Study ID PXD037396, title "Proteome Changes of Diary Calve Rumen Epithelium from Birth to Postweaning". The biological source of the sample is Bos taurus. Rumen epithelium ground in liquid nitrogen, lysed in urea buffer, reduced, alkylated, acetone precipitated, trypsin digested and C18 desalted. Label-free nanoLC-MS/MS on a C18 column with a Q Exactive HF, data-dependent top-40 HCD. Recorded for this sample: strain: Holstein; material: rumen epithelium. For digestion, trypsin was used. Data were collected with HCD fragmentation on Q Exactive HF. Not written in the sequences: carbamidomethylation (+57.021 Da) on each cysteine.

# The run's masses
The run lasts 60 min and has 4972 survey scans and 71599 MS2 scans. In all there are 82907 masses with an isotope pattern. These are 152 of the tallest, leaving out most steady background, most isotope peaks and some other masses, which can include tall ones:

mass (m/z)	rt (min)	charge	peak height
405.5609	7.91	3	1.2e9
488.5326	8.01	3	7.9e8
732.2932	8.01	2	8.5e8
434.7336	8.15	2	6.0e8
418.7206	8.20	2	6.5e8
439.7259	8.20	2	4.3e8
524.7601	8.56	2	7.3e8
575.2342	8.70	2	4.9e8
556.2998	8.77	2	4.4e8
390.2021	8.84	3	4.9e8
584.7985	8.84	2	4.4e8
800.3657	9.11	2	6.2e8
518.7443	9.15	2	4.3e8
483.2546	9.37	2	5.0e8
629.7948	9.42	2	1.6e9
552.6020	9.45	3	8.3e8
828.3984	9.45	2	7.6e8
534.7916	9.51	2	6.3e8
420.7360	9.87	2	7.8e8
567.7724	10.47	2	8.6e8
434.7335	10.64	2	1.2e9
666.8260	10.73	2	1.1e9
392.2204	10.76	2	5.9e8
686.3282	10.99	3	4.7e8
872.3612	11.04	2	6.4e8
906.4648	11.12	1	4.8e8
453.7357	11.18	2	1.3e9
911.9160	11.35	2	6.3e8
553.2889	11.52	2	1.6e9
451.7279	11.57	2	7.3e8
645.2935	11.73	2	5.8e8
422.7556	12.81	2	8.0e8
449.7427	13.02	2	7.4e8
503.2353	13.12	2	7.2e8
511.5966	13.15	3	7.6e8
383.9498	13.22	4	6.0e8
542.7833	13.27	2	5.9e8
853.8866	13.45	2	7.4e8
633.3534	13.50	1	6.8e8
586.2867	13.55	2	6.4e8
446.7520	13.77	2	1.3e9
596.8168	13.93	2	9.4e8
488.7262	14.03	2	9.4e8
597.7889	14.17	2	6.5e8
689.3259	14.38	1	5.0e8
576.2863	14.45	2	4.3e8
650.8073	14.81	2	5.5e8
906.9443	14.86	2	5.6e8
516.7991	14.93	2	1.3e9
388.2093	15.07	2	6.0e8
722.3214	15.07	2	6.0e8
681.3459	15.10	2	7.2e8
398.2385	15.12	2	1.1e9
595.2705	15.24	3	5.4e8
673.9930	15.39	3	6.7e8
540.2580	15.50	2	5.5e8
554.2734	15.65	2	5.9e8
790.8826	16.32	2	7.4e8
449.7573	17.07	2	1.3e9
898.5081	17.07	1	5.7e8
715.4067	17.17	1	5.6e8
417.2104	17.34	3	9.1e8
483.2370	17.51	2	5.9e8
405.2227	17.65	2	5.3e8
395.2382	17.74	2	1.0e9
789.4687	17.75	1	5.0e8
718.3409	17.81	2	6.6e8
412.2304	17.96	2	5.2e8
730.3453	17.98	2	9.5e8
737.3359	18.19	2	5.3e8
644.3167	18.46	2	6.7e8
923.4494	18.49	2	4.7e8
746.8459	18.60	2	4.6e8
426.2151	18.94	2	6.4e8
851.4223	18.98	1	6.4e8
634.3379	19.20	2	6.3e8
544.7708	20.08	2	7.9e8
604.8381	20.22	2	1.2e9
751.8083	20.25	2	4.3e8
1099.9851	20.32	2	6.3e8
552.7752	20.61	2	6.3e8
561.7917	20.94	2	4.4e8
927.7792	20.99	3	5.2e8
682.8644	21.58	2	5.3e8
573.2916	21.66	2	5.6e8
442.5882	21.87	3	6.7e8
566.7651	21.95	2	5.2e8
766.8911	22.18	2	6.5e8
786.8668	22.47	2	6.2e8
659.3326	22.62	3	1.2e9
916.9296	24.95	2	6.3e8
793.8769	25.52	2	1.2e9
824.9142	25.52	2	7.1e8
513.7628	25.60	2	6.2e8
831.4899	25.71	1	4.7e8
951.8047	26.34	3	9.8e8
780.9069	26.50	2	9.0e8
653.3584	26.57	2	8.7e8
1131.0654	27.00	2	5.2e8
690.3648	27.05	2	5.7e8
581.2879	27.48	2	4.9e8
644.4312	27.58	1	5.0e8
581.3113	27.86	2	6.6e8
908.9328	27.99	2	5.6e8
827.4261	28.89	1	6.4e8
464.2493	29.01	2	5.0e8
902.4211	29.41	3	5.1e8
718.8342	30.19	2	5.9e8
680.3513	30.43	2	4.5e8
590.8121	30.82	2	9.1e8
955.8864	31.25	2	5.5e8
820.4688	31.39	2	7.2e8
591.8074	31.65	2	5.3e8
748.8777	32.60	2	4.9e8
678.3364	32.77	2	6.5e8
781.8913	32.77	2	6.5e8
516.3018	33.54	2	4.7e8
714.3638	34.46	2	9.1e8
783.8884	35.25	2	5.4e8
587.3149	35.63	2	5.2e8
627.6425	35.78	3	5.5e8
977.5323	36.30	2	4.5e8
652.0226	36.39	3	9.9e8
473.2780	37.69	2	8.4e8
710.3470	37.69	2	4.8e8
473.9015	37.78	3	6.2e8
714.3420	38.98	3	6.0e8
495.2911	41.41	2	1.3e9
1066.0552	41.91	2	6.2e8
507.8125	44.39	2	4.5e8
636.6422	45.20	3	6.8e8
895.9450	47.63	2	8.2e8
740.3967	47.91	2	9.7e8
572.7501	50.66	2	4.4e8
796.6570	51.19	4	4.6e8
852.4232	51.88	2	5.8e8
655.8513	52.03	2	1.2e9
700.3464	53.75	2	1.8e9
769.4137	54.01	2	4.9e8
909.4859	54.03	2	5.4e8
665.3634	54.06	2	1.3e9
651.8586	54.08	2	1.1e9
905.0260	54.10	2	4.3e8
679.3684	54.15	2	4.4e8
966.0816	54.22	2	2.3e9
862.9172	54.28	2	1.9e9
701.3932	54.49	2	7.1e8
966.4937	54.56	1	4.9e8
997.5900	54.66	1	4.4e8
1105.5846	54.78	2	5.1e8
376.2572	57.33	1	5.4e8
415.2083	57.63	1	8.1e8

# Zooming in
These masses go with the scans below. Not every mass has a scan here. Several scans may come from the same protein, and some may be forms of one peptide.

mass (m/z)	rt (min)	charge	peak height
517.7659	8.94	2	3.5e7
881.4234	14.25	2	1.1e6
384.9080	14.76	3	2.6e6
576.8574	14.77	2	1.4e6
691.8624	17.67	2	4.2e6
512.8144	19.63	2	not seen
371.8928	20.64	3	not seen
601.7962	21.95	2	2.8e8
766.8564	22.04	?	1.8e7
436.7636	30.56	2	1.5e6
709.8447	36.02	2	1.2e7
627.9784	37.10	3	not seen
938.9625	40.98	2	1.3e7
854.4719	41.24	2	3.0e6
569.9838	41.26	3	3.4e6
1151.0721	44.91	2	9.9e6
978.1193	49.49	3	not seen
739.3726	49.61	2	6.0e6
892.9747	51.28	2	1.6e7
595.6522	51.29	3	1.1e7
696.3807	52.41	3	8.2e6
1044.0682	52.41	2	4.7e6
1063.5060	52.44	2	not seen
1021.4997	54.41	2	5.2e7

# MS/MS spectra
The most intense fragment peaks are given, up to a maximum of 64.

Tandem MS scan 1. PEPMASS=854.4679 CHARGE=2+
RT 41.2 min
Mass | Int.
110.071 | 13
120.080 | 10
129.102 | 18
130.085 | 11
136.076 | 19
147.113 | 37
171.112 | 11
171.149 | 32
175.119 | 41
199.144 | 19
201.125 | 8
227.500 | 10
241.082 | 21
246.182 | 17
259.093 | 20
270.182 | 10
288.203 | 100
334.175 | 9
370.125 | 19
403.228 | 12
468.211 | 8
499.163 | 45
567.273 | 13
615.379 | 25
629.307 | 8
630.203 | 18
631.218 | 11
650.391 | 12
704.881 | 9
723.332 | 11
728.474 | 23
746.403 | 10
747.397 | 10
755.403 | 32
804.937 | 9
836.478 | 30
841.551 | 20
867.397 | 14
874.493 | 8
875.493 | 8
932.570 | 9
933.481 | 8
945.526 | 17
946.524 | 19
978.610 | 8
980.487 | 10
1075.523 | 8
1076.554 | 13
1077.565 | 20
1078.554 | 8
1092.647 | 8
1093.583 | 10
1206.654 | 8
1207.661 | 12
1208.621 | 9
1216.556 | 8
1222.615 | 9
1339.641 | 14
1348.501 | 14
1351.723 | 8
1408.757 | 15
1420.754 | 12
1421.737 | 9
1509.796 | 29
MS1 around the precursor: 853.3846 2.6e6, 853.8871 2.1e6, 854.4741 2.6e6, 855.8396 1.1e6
Proposed peptide: VVTGGSDNHLILVDLR
Probability: 99%
Runners-up: none close
Explained peaks: immonium H at 110.071; a2 at 171.149; y1 at 175.119; b2 at 199.144; int VT at 201.125; y2 at 288.203; y3 at 403.228; y5 at 615.379; y13^2 at 704.881; y6 at 728.474; y14-18^2 at 746.403; y14^2 at 755.403; y15^2 at 804.937; y7 at 841.551; b9 at 867.397; y8 at 978.610; b10 at 980.487; b11-17 at 1076.554; y9 at 1092.647; b11 at 1093.583; b12 at 1206.654; y10 at 1207.661; y12 at 1351.723; y13 at 1408.757; b14 at 1420.754; y14 at 1509.796

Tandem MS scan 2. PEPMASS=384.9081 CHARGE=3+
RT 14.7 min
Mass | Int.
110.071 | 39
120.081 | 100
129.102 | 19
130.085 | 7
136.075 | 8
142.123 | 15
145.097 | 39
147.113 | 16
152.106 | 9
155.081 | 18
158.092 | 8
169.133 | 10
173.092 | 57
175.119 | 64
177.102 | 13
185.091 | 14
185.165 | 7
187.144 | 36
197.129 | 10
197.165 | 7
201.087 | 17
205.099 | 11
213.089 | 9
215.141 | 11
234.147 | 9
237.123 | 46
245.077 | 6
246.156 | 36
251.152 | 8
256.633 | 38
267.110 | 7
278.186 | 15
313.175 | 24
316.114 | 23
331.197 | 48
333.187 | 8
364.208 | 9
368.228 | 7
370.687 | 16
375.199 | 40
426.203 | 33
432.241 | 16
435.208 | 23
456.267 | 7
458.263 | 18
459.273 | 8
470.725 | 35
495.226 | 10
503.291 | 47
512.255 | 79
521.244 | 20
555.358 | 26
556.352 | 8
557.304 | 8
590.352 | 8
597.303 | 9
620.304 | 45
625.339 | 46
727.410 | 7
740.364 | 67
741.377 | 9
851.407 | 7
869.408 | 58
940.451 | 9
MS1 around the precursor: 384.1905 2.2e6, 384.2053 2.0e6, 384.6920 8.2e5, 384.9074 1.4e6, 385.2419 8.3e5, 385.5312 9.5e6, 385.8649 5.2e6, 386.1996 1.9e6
Proposed peptide: KIALHLTQTK
Probability: 90%
Runners-up: none close
Explained peaks: immonium H at 110.071; y1-18 at 129.102; y1-17 at 130.085; y1 at 147.113; y6^2 at 364.208; y8^2 at 456.267; y5 at 590.352; y6 at 727.410

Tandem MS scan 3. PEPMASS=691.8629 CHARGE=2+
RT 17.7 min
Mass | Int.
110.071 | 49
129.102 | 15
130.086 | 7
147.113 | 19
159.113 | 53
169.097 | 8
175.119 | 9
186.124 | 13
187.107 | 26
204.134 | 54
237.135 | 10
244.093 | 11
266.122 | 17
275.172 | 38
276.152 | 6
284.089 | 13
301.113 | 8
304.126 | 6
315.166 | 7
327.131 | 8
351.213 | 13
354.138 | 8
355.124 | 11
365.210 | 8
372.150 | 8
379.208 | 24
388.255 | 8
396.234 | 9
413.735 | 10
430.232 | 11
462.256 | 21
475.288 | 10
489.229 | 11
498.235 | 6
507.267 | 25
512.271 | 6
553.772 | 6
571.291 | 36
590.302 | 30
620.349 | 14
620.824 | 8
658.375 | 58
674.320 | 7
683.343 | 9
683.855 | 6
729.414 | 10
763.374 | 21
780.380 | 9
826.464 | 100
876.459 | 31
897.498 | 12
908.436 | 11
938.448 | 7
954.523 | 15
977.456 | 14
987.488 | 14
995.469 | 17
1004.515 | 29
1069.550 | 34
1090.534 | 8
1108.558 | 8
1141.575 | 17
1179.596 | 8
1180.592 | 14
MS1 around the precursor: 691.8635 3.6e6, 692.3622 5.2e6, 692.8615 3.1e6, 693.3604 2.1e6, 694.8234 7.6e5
Proposed peptide: AAVHQLCQSLAGK
Probability: 99%
Runners-up: none close
Explained peaks: immonium H at 110.071; y1-18 at 129.102; y1-17 at 130.086; y1 at 147.113; y2-18 at 186.124; y2-17 at 187.107; y2 at 204.134; int VH at 237.135; int HQ at 266.122; y3 at 275.172; a4 at 351.213; b4 at 379.208; y4 at 388.255; y5 at 475.288; b9-18^2 at 489.229; b9^2 at 498.235; b5 at 507.267; y10^2 at 571.291; b11^2 at 590.302; b6 at 620.349; y11^2 at 620.824; precursor-17^2 at 683.343; y7 at 763.374; b7 at 780.380; y8 at 876.459; b8 at 908.436; b9-18 at 977.456; y9-17 at 987.488; b9 at 995.469; y9 at 1004.515; b10-18 at 1090.534; b10 at 1108.558; y10 at 1141.575; b11 at 1179.596

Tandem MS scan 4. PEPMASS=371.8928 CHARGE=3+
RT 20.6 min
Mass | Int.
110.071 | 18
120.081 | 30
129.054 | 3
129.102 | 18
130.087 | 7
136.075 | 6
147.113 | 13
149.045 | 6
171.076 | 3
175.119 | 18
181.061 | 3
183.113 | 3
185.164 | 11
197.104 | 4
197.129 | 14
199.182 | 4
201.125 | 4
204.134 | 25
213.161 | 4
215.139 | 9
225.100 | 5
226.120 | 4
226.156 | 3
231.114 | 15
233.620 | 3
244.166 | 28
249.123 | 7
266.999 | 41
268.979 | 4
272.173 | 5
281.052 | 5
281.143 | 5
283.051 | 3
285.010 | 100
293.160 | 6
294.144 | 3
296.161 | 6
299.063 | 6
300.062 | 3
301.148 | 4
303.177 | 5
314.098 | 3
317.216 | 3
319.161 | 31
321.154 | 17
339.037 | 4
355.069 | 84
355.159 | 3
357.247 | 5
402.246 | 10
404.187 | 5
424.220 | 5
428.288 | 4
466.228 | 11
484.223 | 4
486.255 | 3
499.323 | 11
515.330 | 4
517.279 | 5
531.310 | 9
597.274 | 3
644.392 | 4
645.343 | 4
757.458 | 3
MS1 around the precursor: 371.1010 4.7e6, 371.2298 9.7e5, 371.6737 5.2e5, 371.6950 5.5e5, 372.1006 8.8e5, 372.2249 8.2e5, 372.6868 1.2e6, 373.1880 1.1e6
Proposed peptide: LDKELLVQR
Probability: 90%
Runners-up: none close
Explained peaks: y1 at 175.119; a2 at 201.125; y2 at 303.177; y3 at 402.246; b4 at 486.255; y4 at 515.330; y6 at 757.458

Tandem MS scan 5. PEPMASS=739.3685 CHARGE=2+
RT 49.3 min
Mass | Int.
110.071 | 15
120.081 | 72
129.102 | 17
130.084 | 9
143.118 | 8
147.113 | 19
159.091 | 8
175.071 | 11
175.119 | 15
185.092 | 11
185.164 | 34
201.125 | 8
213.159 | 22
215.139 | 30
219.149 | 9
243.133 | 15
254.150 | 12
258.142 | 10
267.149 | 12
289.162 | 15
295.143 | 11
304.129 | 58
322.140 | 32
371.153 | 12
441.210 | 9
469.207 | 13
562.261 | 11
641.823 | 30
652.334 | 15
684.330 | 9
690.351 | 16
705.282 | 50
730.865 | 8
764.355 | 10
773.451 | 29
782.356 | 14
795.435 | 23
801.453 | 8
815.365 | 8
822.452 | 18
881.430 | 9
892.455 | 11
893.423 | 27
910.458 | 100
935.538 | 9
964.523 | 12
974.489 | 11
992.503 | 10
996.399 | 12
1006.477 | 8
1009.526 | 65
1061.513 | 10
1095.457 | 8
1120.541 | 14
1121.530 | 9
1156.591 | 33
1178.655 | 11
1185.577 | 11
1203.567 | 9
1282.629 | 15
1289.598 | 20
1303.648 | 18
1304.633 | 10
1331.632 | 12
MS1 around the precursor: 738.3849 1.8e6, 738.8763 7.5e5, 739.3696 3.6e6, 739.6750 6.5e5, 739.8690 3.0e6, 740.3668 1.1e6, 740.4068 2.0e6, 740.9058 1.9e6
Proposed peptide: SSFKDIDQLFQK and a sodium ion in place of a proton (+21.982 Da), position not fixed by the fragments
Probability: 40%
Runners-up: none close
Explained peaks: immonium F at 120.081; y1-18 at 129.102; y1-17 at 130.084; y1 at 147.113; b2 at 175.071; y2-17 at 258.142; b3-18 at 304.129; b3 at 322.140; y10^2 at 652.334; precursor-17^2 at 730.865; b7 at 815.365; y9 at 1156.591; b10-18 at 1185.577; b10 at 1203.567; y10 at 1303.648; b11 at 1331.632

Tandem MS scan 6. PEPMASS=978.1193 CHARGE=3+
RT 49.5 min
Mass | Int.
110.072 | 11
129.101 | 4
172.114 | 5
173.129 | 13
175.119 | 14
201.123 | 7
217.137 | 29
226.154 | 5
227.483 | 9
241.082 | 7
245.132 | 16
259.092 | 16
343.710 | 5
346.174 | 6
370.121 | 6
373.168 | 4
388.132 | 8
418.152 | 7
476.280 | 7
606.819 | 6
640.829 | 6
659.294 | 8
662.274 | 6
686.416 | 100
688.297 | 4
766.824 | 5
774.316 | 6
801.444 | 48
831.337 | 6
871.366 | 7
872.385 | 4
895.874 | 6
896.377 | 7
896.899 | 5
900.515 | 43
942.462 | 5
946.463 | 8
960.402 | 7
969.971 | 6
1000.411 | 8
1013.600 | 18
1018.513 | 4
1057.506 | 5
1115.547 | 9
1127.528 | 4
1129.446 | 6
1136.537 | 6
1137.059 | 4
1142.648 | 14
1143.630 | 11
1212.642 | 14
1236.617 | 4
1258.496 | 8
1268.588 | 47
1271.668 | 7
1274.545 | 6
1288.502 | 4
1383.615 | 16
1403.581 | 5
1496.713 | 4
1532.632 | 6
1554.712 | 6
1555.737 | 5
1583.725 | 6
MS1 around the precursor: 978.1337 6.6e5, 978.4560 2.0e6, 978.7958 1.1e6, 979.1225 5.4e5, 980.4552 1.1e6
Proposed peptide: MLTGSGDPKEEEEEEEELVDPLTTVR
Probability: 99%
Runners-up: none close
Explained peaks: int TV-28 at 173.129; y1 at 175.119; int TV at 201.123; a2 at 217.137; int PK at 226.154; int EE-18 at 241.082; b2 at 245.132; int EE at 259.092; y6^2 at 343.710; b3 at 346.174; int EEE-18 at 370.121; int EEE at 388.132; y4 at 476.280; b7 at 662.274; y6 at 686.416; b14^2 at 766.824; y7 at 801.444; b15^2 at 831.337; b16^2 at 895.874; b16^2 isotope at 896.377; y8 at 900.515; b17^2 at 960.402; y9 at 1013.600; y19-17^2 at 1127.528; y10 at 1142.648; y11 at 1271.668; b12 at 1274.545; b13 at 1403.581; b14 at 1532.632

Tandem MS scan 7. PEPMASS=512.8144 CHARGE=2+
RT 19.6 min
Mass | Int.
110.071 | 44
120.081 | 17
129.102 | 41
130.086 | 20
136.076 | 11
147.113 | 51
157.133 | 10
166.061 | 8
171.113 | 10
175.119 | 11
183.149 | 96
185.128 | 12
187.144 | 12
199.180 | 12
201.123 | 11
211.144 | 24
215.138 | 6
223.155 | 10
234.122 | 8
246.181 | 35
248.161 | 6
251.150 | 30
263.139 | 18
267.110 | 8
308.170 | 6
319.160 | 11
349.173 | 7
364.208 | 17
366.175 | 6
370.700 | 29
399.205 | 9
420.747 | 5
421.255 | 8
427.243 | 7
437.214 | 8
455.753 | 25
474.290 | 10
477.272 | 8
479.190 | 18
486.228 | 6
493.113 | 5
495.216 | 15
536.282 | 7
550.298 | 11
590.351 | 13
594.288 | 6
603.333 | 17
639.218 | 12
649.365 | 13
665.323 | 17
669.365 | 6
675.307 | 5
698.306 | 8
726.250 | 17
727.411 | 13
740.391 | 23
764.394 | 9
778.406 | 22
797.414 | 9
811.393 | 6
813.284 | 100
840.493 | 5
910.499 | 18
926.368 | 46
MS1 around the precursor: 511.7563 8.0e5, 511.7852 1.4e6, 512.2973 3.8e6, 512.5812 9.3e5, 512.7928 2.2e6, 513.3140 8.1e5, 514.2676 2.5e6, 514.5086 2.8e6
Against scan 2, the neutral mass is about 128.09 Da lighter. The peaks in common include scan 2's y1, y5, y6 and y6^2.
Proposed peptide: IALHLTQTK
Probability: 90%
Runners-up: none close
Explained peaks: immonium H at 110.071; y1-18 at 129.102; y1-17 at 130.086; y1 at 147.113; a2 at 157.133; b2 at 185.128; y2 at 248.161; y6^2 at 364.208; y7^2 at 420.747; y4 at 477.272; y5 at 590.351; y6 at 727.411; y7 at 840.493
Likely interfering peptide: IGLHEVEVK, charge 2, m/z 512.29; its peaks: b2 at 171.113; y2 at 246.181; b4 at 421.255; y4 at 474.290; b5 at 550.298; y5 at 603.333; b6 at 649.365; y6 at 740.391; b7 at 778.406; y8 at 910.499

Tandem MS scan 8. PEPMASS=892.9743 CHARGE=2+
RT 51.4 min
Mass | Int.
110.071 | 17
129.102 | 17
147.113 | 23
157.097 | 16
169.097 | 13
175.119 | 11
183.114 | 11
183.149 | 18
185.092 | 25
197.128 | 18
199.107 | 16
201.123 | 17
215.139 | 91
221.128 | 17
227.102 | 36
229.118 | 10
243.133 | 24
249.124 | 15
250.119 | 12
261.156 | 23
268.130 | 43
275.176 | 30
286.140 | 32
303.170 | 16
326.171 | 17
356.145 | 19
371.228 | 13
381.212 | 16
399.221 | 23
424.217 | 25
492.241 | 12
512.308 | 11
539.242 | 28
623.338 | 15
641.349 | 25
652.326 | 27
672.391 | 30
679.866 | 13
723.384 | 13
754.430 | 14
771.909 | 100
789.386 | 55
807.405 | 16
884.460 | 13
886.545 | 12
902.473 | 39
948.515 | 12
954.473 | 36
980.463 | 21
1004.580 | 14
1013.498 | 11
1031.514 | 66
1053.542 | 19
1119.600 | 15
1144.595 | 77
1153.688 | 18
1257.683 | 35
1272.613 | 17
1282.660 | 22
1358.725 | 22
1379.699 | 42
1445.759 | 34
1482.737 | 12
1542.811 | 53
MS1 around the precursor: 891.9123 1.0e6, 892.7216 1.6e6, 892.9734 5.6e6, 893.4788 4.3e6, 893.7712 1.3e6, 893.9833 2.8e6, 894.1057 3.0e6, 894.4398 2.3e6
Proposed peptide: ELPSTLLELHLDYNK
Probability: 99%
Runners-up: none close
Explained peaks: immonium H at 110.071; y1-18 at 129.102; y1 at 147.113; int PS-28 at 157.097; int PS at 185.092; int LD-28 at 201.123; a2 at 215.139; int LD at 229.118; b2 at 243.133; y2 at 261.156; int PST-18 at 268.130; int PST at 286.140; int LPST at 399.221; y3 at 424.217; int PSTLL at 512.308; y4 at 539.242; b6-18 at 623.338; b6 at 641.349; y5 at 652.326; y11^2 at 679.866; y12^2 at 723.384; b7 at 754.430; y13^2 at 771.909; y6 at 789.386; precursor-17^2 at 884.460; y7 at 902.473; y8-18 at 1013.498; y8 at 1031.514; y9 at 1144.595; y10 at 1257.683; y11 at 1358.725; y12 at 1445.759; y13 at 1542.811

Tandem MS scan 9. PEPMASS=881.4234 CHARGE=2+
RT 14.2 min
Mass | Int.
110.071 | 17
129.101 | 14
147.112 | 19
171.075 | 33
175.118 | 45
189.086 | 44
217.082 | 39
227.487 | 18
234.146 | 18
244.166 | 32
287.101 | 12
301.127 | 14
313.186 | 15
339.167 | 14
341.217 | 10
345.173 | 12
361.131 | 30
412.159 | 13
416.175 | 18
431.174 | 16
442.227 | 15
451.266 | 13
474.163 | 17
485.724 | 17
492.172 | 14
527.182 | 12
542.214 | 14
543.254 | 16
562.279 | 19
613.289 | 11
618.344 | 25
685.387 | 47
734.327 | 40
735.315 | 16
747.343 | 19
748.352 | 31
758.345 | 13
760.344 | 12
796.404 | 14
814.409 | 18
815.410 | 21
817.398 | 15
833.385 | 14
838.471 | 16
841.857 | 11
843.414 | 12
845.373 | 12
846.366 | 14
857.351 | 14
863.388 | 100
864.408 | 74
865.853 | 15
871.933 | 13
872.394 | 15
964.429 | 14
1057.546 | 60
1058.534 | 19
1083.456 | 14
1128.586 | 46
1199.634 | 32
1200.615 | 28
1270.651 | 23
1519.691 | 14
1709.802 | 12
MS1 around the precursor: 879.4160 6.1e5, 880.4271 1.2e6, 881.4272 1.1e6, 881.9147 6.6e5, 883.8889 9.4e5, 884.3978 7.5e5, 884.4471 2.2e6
Proposed peptide: STGDMAAAGSVEPSKEPK
Probability: 99%
Runners-up: none close
Explained peaks: y1-18 at 129.101; y1 at 147.112; b2-18 at 171.075; b2 at 189.086; y2 at 244.166; int PSK at 313.186; int SKE at 345.173; b4 at 361.131; int EPSK at 442.227; b5-18 at 474.163; b5 at 492.172; y6 at 685.387; y7-18 at 796.404; precursor-18^2 at 872.394; y10 at 1057.546; y11 at 1128.586; y12 at 1199.634; y13 at 1270.651

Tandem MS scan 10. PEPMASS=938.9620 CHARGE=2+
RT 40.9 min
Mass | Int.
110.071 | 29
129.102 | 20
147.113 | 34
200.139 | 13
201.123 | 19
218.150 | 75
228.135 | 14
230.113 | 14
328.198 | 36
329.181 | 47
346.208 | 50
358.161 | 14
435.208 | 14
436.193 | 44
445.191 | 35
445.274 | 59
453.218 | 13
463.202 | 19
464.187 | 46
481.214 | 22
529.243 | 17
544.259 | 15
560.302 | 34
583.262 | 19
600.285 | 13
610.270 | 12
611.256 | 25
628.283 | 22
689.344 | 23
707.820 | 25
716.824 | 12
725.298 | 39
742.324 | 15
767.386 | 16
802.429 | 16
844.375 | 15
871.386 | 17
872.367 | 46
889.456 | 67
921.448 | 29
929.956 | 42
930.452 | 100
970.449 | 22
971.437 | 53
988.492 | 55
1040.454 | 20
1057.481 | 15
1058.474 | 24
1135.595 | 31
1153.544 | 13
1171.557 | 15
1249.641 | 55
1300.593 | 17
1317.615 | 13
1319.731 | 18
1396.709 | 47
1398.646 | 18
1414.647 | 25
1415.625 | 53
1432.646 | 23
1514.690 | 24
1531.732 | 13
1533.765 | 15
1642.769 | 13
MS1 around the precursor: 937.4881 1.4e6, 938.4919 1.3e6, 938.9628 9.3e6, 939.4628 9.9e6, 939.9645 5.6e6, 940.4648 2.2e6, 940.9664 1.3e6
Proposed peptide: QTNHFNFVSLEDVQAK
Probability: 99%
Runners-up: none close
Explained peaks: immonium H at 110.071; y1-18 at 129.102; y1 at 147.113; y2-18 at 200.139; y2-17 at 201.123; y2 at 218.150; int VQ at 228.135; b2 at 230.113; y3-18 at 328.198; y3-17 at 329.181; y3 at 346.208; int LED at 358.161; int SLED at 445.191; y4 at 445.274; a4 at 453.218; b4-18 at 463.202; b4-17 at 464.187; b4 at 481.214; b9-18^2 at 529.243; y5 at 560.302; a5 at 600.285; b5-18 at 610.270; b5-17 at 611.256; b5 at 628.283; y6 at 689.344; b12-18^2 at 707.820; b12^2 at 716.824; b6-17 at 725.298; b6 at 742.324; y13^2 at 767.386; y7 at 802.429; b7-18 at 871.386; b7-17 at 872.367; y8 at 889.456; precursor-18^2 at 929.956; precursor-17^2 at 930.452; b8-18 at 970.449; b8-17 at 971.437; b9-18 at 1057.481; b9-17 at 1058.474; y10 at 1135.595; b10-17 at 1171.557; y11 at 1249.641; b11-17 at 1300.593; b11 at 1317.615; y12 at 1396.709; b12-17 at 1415.625; b12 at 1432.646; b13-17 at 1514.690; y13 at 1533.765

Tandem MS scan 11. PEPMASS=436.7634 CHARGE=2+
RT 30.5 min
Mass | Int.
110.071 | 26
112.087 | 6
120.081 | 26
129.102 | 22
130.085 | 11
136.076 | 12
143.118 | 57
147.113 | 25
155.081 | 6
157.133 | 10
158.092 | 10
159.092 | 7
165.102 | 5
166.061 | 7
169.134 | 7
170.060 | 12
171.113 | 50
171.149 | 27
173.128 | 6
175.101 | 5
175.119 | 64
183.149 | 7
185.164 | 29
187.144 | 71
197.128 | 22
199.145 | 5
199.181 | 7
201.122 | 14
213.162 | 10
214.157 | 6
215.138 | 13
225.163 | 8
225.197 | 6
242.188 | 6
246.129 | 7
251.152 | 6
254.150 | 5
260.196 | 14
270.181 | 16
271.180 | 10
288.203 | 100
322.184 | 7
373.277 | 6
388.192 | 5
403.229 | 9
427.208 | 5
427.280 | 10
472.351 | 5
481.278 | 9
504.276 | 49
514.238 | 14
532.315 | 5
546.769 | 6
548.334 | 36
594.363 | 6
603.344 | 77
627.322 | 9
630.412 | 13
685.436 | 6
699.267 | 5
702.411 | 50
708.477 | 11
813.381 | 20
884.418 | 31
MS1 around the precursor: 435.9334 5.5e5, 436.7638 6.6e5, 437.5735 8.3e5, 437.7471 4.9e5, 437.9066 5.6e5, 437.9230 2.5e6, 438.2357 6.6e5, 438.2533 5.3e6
Proposed peptide: GLVVTDLR
Probability: 99%
Runners-up: none close
Explained peaks: immonium R-17 at 112.087; a2 at 143.118; y1-17 at 158.092; b2 at 171.113; int VV-28 at 171.149; int VT-28 at 173.128; y1 at 175.119; int LV-28 at 185.164; int VV at 199.145; int VT at 201.122; int LV at 213.162; a3 at 242.188; b3 at 270.181; y2-17 at 271.180; y2 at 288.203; y3 at 403.229; y4 at 504.276; y5 at 603.344; y6 at 702.411

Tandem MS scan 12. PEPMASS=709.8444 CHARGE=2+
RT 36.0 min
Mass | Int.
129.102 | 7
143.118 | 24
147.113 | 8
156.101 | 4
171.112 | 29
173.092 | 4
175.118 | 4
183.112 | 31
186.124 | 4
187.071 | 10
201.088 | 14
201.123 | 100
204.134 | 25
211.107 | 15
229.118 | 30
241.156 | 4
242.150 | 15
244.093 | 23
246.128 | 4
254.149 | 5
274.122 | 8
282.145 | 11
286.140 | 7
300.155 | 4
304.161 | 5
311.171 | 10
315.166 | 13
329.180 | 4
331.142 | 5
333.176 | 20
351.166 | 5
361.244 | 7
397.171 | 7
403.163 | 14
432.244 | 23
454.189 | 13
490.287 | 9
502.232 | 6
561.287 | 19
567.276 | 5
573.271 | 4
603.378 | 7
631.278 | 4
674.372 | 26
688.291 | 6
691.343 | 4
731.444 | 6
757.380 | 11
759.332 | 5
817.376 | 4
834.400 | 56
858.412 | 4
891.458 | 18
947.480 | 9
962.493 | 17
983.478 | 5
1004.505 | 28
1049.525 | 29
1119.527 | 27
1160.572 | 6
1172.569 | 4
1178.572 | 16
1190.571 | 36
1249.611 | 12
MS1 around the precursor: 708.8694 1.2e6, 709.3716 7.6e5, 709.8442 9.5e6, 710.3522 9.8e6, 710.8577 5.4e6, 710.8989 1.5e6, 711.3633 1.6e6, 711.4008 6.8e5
Proposed peptide: EVADGLCLEVEGK
Probability: 99%
Runners-up: none close
Explained peaks: y1-18 at 129.102; y1 at 147.113; y2-18 at 186.124; int AD at 187.071; a2 at 201.123; y2 at 204.134; b2-18 at 211.107; b2 at 229.118; int ADG at 244.093; int LC-28 at 246.128; int LC at 274.122; b3-18 at 282.145; int VAD at 286.140; b3 at 300.155; y3-18 at 315.166; y6-17^2 at 329.180; int GLC at 331.142; y3 at 333.176; b4-18 at 397.171; int CLE at 403.163; y4 at 432.244; b5-18 at 454.189; int CLEV at 502.232; y5 at 561.287; b6-18 at 567.276; y6 at 674.372; y7-17 at 817.376; y7 at 834.400; y8 at 947.480; y9 at 1004.505; y10 at 1119.527; y11-18 at 1172.569; y11 at 1190.571
Likely interfering peptide: GLAESACQLETLK, charge 2, m/z 710.36; its peaks: b2 at 171.112; b3 at 242.150; y3 at 361.244; y4 at 490.287; y7 at 891.458; y8 at 962.493; y9 at 1049.525; y10 at 1178.572; y11 at 1249.611

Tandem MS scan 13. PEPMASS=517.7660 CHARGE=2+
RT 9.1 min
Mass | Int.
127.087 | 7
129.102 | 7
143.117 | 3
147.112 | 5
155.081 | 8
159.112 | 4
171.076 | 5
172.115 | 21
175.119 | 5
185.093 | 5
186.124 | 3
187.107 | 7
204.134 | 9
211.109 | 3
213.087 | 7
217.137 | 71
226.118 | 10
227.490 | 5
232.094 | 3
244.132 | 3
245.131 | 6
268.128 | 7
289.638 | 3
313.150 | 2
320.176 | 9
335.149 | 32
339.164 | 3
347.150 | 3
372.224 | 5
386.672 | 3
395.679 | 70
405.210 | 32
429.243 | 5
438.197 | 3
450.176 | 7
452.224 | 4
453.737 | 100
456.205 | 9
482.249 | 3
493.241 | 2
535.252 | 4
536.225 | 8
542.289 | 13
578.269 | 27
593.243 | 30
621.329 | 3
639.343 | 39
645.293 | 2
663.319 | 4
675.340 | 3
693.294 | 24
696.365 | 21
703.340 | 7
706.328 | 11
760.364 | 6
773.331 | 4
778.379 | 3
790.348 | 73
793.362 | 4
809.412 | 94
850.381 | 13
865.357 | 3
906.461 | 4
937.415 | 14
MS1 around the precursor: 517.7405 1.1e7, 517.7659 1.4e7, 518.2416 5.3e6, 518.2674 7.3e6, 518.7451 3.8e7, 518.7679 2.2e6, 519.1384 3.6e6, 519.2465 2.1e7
Proposed peptide: AGPP[+15.9949]GPP[+15.9949]GAPGK
Probability: 90%
Runners-up: none close
Explained peaks: int GP-28 at 127.087; y1-18 at 129.102; y1 at 147.112; int GP at 155.081; int P[+15.9949]G at 171.076; y2-18 at 186.124; y2-17 at 187.107; y2 at 204.134; int PP[+15.9949] at 211.109; b3 at 226.118; int GPP[+15.9949] at 268.128; y7^2 at 320.176; b4 at 339.164; y4 at 372.224; y9^2 at 405.210; y5 at 429.243; int P[+15.9949]GPP[+15.9949]G at 438.197; y10^2 at 453.737; y11^2 at 482.249; b6 at 493.241; int PP[+15.9949]GPP[+15.9949]G at 535.252; y6 at 542.289; y7 at 639.343; b8-18 at 645.293; y8 at 696.365; y9 at 809.412; y10 at 906.461

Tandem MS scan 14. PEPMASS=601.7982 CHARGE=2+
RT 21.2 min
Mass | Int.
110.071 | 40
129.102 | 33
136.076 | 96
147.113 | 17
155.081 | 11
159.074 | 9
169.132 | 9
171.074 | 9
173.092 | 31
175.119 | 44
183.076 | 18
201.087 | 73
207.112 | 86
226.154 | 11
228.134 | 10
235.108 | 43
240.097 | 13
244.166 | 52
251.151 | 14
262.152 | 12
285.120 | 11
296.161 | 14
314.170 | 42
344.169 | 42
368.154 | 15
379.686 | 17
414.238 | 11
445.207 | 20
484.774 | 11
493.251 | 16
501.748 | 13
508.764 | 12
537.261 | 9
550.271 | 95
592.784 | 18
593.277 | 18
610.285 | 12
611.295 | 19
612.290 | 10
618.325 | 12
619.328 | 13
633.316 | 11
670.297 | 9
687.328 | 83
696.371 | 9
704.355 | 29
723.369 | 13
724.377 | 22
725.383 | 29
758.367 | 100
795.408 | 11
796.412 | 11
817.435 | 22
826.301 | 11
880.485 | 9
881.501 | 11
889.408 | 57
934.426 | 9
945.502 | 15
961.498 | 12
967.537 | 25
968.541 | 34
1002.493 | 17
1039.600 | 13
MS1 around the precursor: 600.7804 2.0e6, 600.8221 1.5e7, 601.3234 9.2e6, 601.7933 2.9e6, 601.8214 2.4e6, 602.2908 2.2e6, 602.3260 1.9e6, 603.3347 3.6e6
Proposed peptide: EALMAHGFGNR
Probability: 90%
Runners-up: none close
Explained peaks: immonium H at 110.071; a2 at 173.092; y1 at 175.119; b2-18 at 183.076; b2 at 201.087; b3-18 at 296.161; b3 at 314.170; y6^2 at 344.169; y7^2 at 379.686; b4 at 445.207; y4 at 493.251; y9^2 at 501.748; y5 at 550.271; precursor-18^2 at 592.784; precursor-17^2 at 593.277; y6-17 at 670.297; y6 at 687.328; y7 at 758.367; y8 at 889.408; y9 at 1002.493

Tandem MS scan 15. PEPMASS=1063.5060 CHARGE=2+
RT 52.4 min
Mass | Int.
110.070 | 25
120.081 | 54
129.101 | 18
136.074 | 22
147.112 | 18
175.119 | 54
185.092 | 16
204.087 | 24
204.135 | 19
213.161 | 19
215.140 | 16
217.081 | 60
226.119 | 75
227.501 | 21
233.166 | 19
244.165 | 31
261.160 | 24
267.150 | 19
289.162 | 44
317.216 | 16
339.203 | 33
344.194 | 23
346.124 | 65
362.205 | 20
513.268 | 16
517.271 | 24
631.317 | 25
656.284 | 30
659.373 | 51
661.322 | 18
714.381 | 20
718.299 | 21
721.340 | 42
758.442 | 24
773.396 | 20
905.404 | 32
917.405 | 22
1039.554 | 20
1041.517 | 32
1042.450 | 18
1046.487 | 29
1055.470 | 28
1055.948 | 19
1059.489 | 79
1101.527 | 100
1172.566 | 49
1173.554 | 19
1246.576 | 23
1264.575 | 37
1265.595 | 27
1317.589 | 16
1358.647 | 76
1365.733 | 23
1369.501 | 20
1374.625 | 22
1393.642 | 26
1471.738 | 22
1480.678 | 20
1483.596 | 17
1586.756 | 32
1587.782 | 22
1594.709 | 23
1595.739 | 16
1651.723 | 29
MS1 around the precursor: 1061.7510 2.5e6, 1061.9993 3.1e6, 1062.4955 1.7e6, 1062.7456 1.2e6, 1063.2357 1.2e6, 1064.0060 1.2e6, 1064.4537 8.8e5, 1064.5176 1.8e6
Proposed peptide: IFTLGNSEYPVSWDNEVR
Probability: 99%
Runners-up: none close
Explained peaks: immonium F at 120.081; immonium Y at 136.074; y1 at 175.119; a2 at 233.166; b2 at 261.160; b3-18 at 344.194; b3 at 362.205; y4 at 517.271; y7 at 905.404; y9 at 1101.527; y10-18 at 1246.576; y10 at 1264.575; y11 at 1393.642; y12 at 1480.678; y13 at 1594.709; y14 at 1651.723

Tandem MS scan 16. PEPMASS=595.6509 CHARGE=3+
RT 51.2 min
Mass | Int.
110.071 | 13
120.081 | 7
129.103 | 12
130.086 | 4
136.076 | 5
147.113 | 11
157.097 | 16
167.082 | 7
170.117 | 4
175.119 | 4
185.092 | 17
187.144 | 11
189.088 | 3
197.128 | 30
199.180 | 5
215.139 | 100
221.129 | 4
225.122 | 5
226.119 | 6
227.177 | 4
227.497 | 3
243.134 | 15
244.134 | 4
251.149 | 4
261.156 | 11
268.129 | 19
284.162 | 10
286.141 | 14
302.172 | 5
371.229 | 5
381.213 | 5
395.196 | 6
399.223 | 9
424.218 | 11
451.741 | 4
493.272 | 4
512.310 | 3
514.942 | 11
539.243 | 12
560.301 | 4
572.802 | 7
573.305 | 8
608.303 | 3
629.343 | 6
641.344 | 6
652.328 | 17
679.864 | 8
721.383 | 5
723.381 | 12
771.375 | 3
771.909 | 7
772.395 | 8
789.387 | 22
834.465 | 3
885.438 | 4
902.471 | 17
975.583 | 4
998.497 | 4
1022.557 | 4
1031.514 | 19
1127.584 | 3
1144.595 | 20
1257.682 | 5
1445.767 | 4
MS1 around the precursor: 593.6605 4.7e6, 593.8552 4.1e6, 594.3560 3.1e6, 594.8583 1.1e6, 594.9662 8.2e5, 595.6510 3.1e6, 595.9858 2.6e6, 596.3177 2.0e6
The same neutral mass as scan 8, in a different charge state and at about the same time. Recurring here: scan 8's y7, y8, y9, y10, y11^2, y12, y12^2 and y13^2.
Proposed peptide: ELPSTLLELHLDYNK
Probability: 99%
Runners-up: none close
Explained peaks: immonium H at 110.071; y1-18 at 129.103; y1-17 at 130.086; immonium Y at 136.076; y1 at 147.113; int PS-28 at 157.097; int PS-18 at 167.082; int PS at 185.092; int ST at 189.088; int LL-28 at 199.180; a2 at 215.139; b2-18 at 225.122; int LL at 227.177; b2 at 243.134; int LH at 251.149; y2 at 261.156; int PST-18 at 268.129; int STL-18 at 284.162; int PST at 286.141; int STL at 302.172; y6^2 at 395.196; int LPST at 399.223; y3 at 424.218; y7^2 at 451.741; int LELH at 493.272; int PSTLL at 512.310; y13^3 at 514.942; y4 at 539.243; y9^2 at 572.802; y9^2 isotope at 573.305; y10^2 at 629.343; b6 at 641.344; y5 at 652.328; y11^2 at 679.864; y12^2 at 723.381; y6-18 at 771.375; y13^2 at 771.909; y6 at 789.387; y7-17 at 885.438; y7 at 902.471; y8 at 1031.514; y9 at 1144.595; y10 at 1257.682; y12 at 1445.767

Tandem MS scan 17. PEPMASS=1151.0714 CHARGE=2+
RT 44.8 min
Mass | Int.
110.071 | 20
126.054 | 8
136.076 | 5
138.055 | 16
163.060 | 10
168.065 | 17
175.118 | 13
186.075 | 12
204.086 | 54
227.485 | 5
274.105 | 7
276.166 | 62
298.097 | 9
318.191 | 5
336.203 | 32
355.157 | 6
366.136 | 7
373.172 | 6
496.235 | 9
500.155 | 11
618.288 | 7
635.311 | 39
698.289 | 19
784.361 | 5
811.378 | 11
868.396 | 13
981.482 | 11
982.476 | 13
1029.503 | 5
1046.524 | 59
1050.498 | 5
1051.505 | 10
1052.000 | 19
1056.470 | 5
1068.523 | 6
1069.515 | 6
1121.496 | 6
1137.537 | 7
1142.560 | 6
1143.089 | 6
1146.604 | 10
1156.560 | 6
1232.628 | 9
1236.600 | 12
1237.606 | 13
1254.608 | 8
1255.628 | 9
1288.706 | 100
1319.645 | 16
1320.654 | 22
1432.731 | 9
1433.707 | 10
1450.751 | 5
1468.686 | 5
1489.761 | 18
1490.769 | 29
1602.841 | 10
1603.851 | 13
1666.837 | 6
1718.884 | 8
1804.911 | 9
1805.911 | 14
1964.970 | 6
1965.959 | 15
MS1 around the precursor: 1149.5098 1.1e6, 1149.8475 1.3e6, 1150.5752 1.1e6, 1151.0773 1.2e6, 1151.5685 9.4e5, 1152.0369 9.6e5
Proposed peptide: VVHCSDLGLSSVPSNIPFDTR via the M+1 peak
Probability: 99%
Runners-up: none close
Explained peaks: immonium H at 110.071; y1 at 175.118; y2 at 276.166; int HC at 298.097; b3-18 at 318.191; b3 at 336.203; int SDLG at 373.172; b4 at 496.235; int HCSD at 500.155; y5-17 at 618.288; y5 at 635.311; b6 at 698.289; b7 at 811.378; b8 at 868.396; b9 at 981.482; y9-17 at 1029.503; y9 at 1046.524; b10-18 at 1050.498; y19^2 at 1051.505; y19^2 isotope at 1052.000; b10 at 1068.523; b11-18 at 1137.537; y11 at 1232.628; b12-18 at 1236.600; b12-18 isotope at 1237.606; b12 at 1254.608; y12 at 1319.645; y12 isotope at 1320.654; y13 at 1432.731; y14 at 1489.761; y14 isotope at 1490.769; y15 at 1602.841; y15 isotope at 1603.851; y17 at 1804.911; y17 isotope at 1805.911; y18 at 1964.970; y18 isotope at 1965.959

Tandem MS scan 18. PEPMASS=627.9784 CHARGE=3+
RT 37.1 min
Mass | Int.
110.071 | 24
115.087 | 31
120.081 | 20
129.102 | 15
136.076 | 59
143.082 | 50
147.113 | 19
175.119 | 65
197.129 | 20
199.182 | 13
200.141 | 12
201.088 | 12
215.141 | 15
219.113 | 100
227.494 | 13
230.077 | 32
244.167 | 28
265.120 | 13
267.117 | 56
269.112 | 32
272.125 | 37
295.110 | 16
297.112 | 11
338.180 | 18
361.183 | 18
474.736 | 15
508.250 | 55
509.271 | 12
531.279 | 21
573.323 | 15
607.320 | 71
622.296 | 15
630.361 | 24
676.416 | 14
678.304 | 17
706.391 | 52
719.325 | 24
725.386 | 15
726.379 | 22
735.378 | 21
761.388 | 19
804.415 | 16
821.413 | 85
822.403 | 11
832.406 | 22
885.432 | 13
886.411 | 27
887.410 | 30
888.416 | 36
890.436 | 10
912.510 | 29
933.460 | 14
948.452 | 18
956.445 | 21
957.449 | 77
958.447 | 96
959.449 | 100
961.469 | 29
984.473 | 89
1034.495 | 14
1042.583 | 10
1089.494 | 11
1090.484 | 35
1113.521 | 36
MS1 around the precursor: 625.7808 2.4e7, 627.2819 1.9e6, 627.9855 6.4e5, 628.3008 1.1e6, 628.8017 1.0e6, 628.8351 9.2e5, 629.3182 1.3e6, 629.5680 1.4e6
Proposed peptide: EGHQVALLSGEMVVEQR
Probability: 90%
Runners-up: none close
Explained peaks: immonium H at 110.071; y1 at 175.119; y4 at 531.279; b6 at 622.296; y5 at 630.361; b7 at 735.378; y6 at 761.388; y7 at 890.436; y9 at 1034.495
Likely interfering peptide: AAEYDVVFGER, charge 2, m/z 628.30; its peaks: b2 at 143.082; b3 at 272.125; y3 at 361.183; y4 at 508.250; y5 at 607.320; y6 at 706.391; y7 at 821.413; y8 at 984.473; y9 at 1113.521

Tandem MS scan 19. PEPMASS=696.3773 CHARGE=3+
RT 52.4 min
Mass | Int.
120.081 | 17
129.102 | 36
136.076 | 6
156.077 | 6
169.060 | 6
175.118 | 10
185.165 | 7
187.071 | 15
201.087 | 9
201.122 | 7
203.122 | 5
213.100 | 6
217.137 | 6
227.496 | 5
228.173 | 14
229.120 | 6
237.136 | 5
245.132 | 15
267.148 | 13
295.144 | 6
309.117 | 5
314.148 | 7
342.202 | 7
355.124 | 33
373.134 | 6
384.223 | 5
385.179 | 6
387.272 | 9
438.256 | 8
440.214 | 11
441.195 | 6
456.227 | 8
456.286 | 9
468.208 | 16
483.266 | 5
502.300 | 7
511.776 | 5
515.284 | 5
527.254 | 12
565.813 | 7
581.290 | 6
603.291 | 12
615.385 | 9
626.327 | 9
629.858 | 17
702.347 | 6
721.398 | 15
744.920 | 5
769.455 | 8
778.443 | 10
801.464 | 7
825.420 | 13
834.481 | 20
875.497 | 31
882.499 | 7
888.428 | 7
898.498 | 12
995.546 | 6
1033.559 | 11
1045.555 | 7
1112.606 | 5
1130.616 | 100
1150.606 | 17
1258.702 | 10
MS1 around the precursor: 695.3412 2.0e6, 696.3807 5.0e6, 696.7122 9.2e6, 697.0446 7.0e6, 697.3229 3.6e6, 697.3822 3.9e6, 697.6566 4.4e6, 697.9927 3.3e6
Proposed peptide: EGADLLMVKPGTPYLDIVR
Probability: 99%
Runners-up: none close
Explained peaks: immonium Y at 136.076; b2-18 at 169.060; y1 at 175.118; b2 at 187.071; int LM-28 at 217.137; int LM at 245.132; int DLL at 342.202; b4-18 at 355.124; b4 at 373.134; int KPGT at 384.223; y3 at 387.272; y7^2 at 438.256; b5-18 at 468.208; y4 at 502.300; y10^2 at 565.813; b6-18 at 581.290; y5 at 615.385; y11^2 at 629.858; y13^2 at 744.920; y6 at 778.443; y14^2 at 801.464; y7 at 875.497; y9 at 1033.559; y10-18 at 1112.606; y10 at 1130.616; y11 at 1258.702

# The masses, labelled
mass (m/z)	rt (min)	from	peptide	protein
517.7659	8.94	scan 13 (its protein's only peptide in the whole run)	AGPP[+15.9949]GPP[+15.9949]GAPGK	COL4A4 (rests on one peptide)
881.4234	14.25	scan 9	STGDMAAAGSVEPSKEPK	TJP2
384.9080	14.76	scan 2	KIALHLTQTK	RBP2
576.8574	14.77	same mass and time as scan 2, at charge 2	KIALHLTQTK	RBP2
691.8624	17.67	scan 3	AAVHQLCQSLAGK	QDPR
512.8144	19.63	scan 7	IALHLTQTK	RBP2
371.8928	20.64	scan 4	LDKELLVQR	CGN
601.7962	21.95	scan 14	EALMAHGFGNR	ALAD
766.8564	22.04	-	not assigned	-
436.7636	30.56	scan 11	GLVVTDLR	CHID1
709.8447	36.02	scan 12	EVADGLCLEVEGK	TPT1
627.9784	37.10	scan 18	EGHQVALLSGEMVVEQR	DDX19A
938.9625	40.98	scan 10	QTNHFNFVSLEDVQAK	Serpin domain-containing protein (A0AAA9SCI0)
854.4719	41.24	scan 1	VVTGGSDNHLILVDLR	SHMT1
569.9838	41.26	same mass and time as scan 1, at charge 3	VVTGGSDNHLILVDLR	SHMT1
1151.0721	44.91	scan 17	VVHCSDLGLSSVPSNIPFDTR via the M+1 peak	ASPN
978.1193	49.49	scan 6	MLTGSGDPKEEEEEEEELVDPLTTVR	UQCRH
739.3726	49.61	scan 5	SSFKDIDQLFQK with a sodium ion in place of a proton (+21.982 Da); the site is not settled (only a guess)	Kynurenine aminotransferase 3 (A0AAF6YGX9), if the peptide is right
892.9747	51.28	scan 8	ELPSTLLELHLDYNK	ASPN
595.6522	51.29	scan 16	ELPSTLLELHLDYNK	ASPN
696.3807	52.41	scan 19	EGADLLMVKPGTPYLDIVR	ALAD
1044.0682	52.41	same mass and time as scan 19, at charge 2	EGADLLMVKPGTPYLDIVR	ALAD
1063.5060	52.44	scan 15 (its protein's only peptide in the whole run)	IFTLGNSEYPVSWDNEVR	SETD3 (rests on one peptide)
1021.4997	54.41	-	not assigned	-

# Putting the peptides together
- Scans 2 and 7: 2 peptides of RBP2 protein (RBP2, A7MBG1). These scans cover residues 32-41 of its 134 residues.
- Scans 8, 16 and 17: 2 peptides of Asporin (ASPN, Q3ZBN5). These scans cover residues 75-95 and 228-242 of its 370 residues.
- Scans 14 and 19: 2 peptides of Delta-aminolevulinic acid dehydratase (ALAD, Q58DK5). These scans cover residues 180-190 and 244-262 of its 329 residues.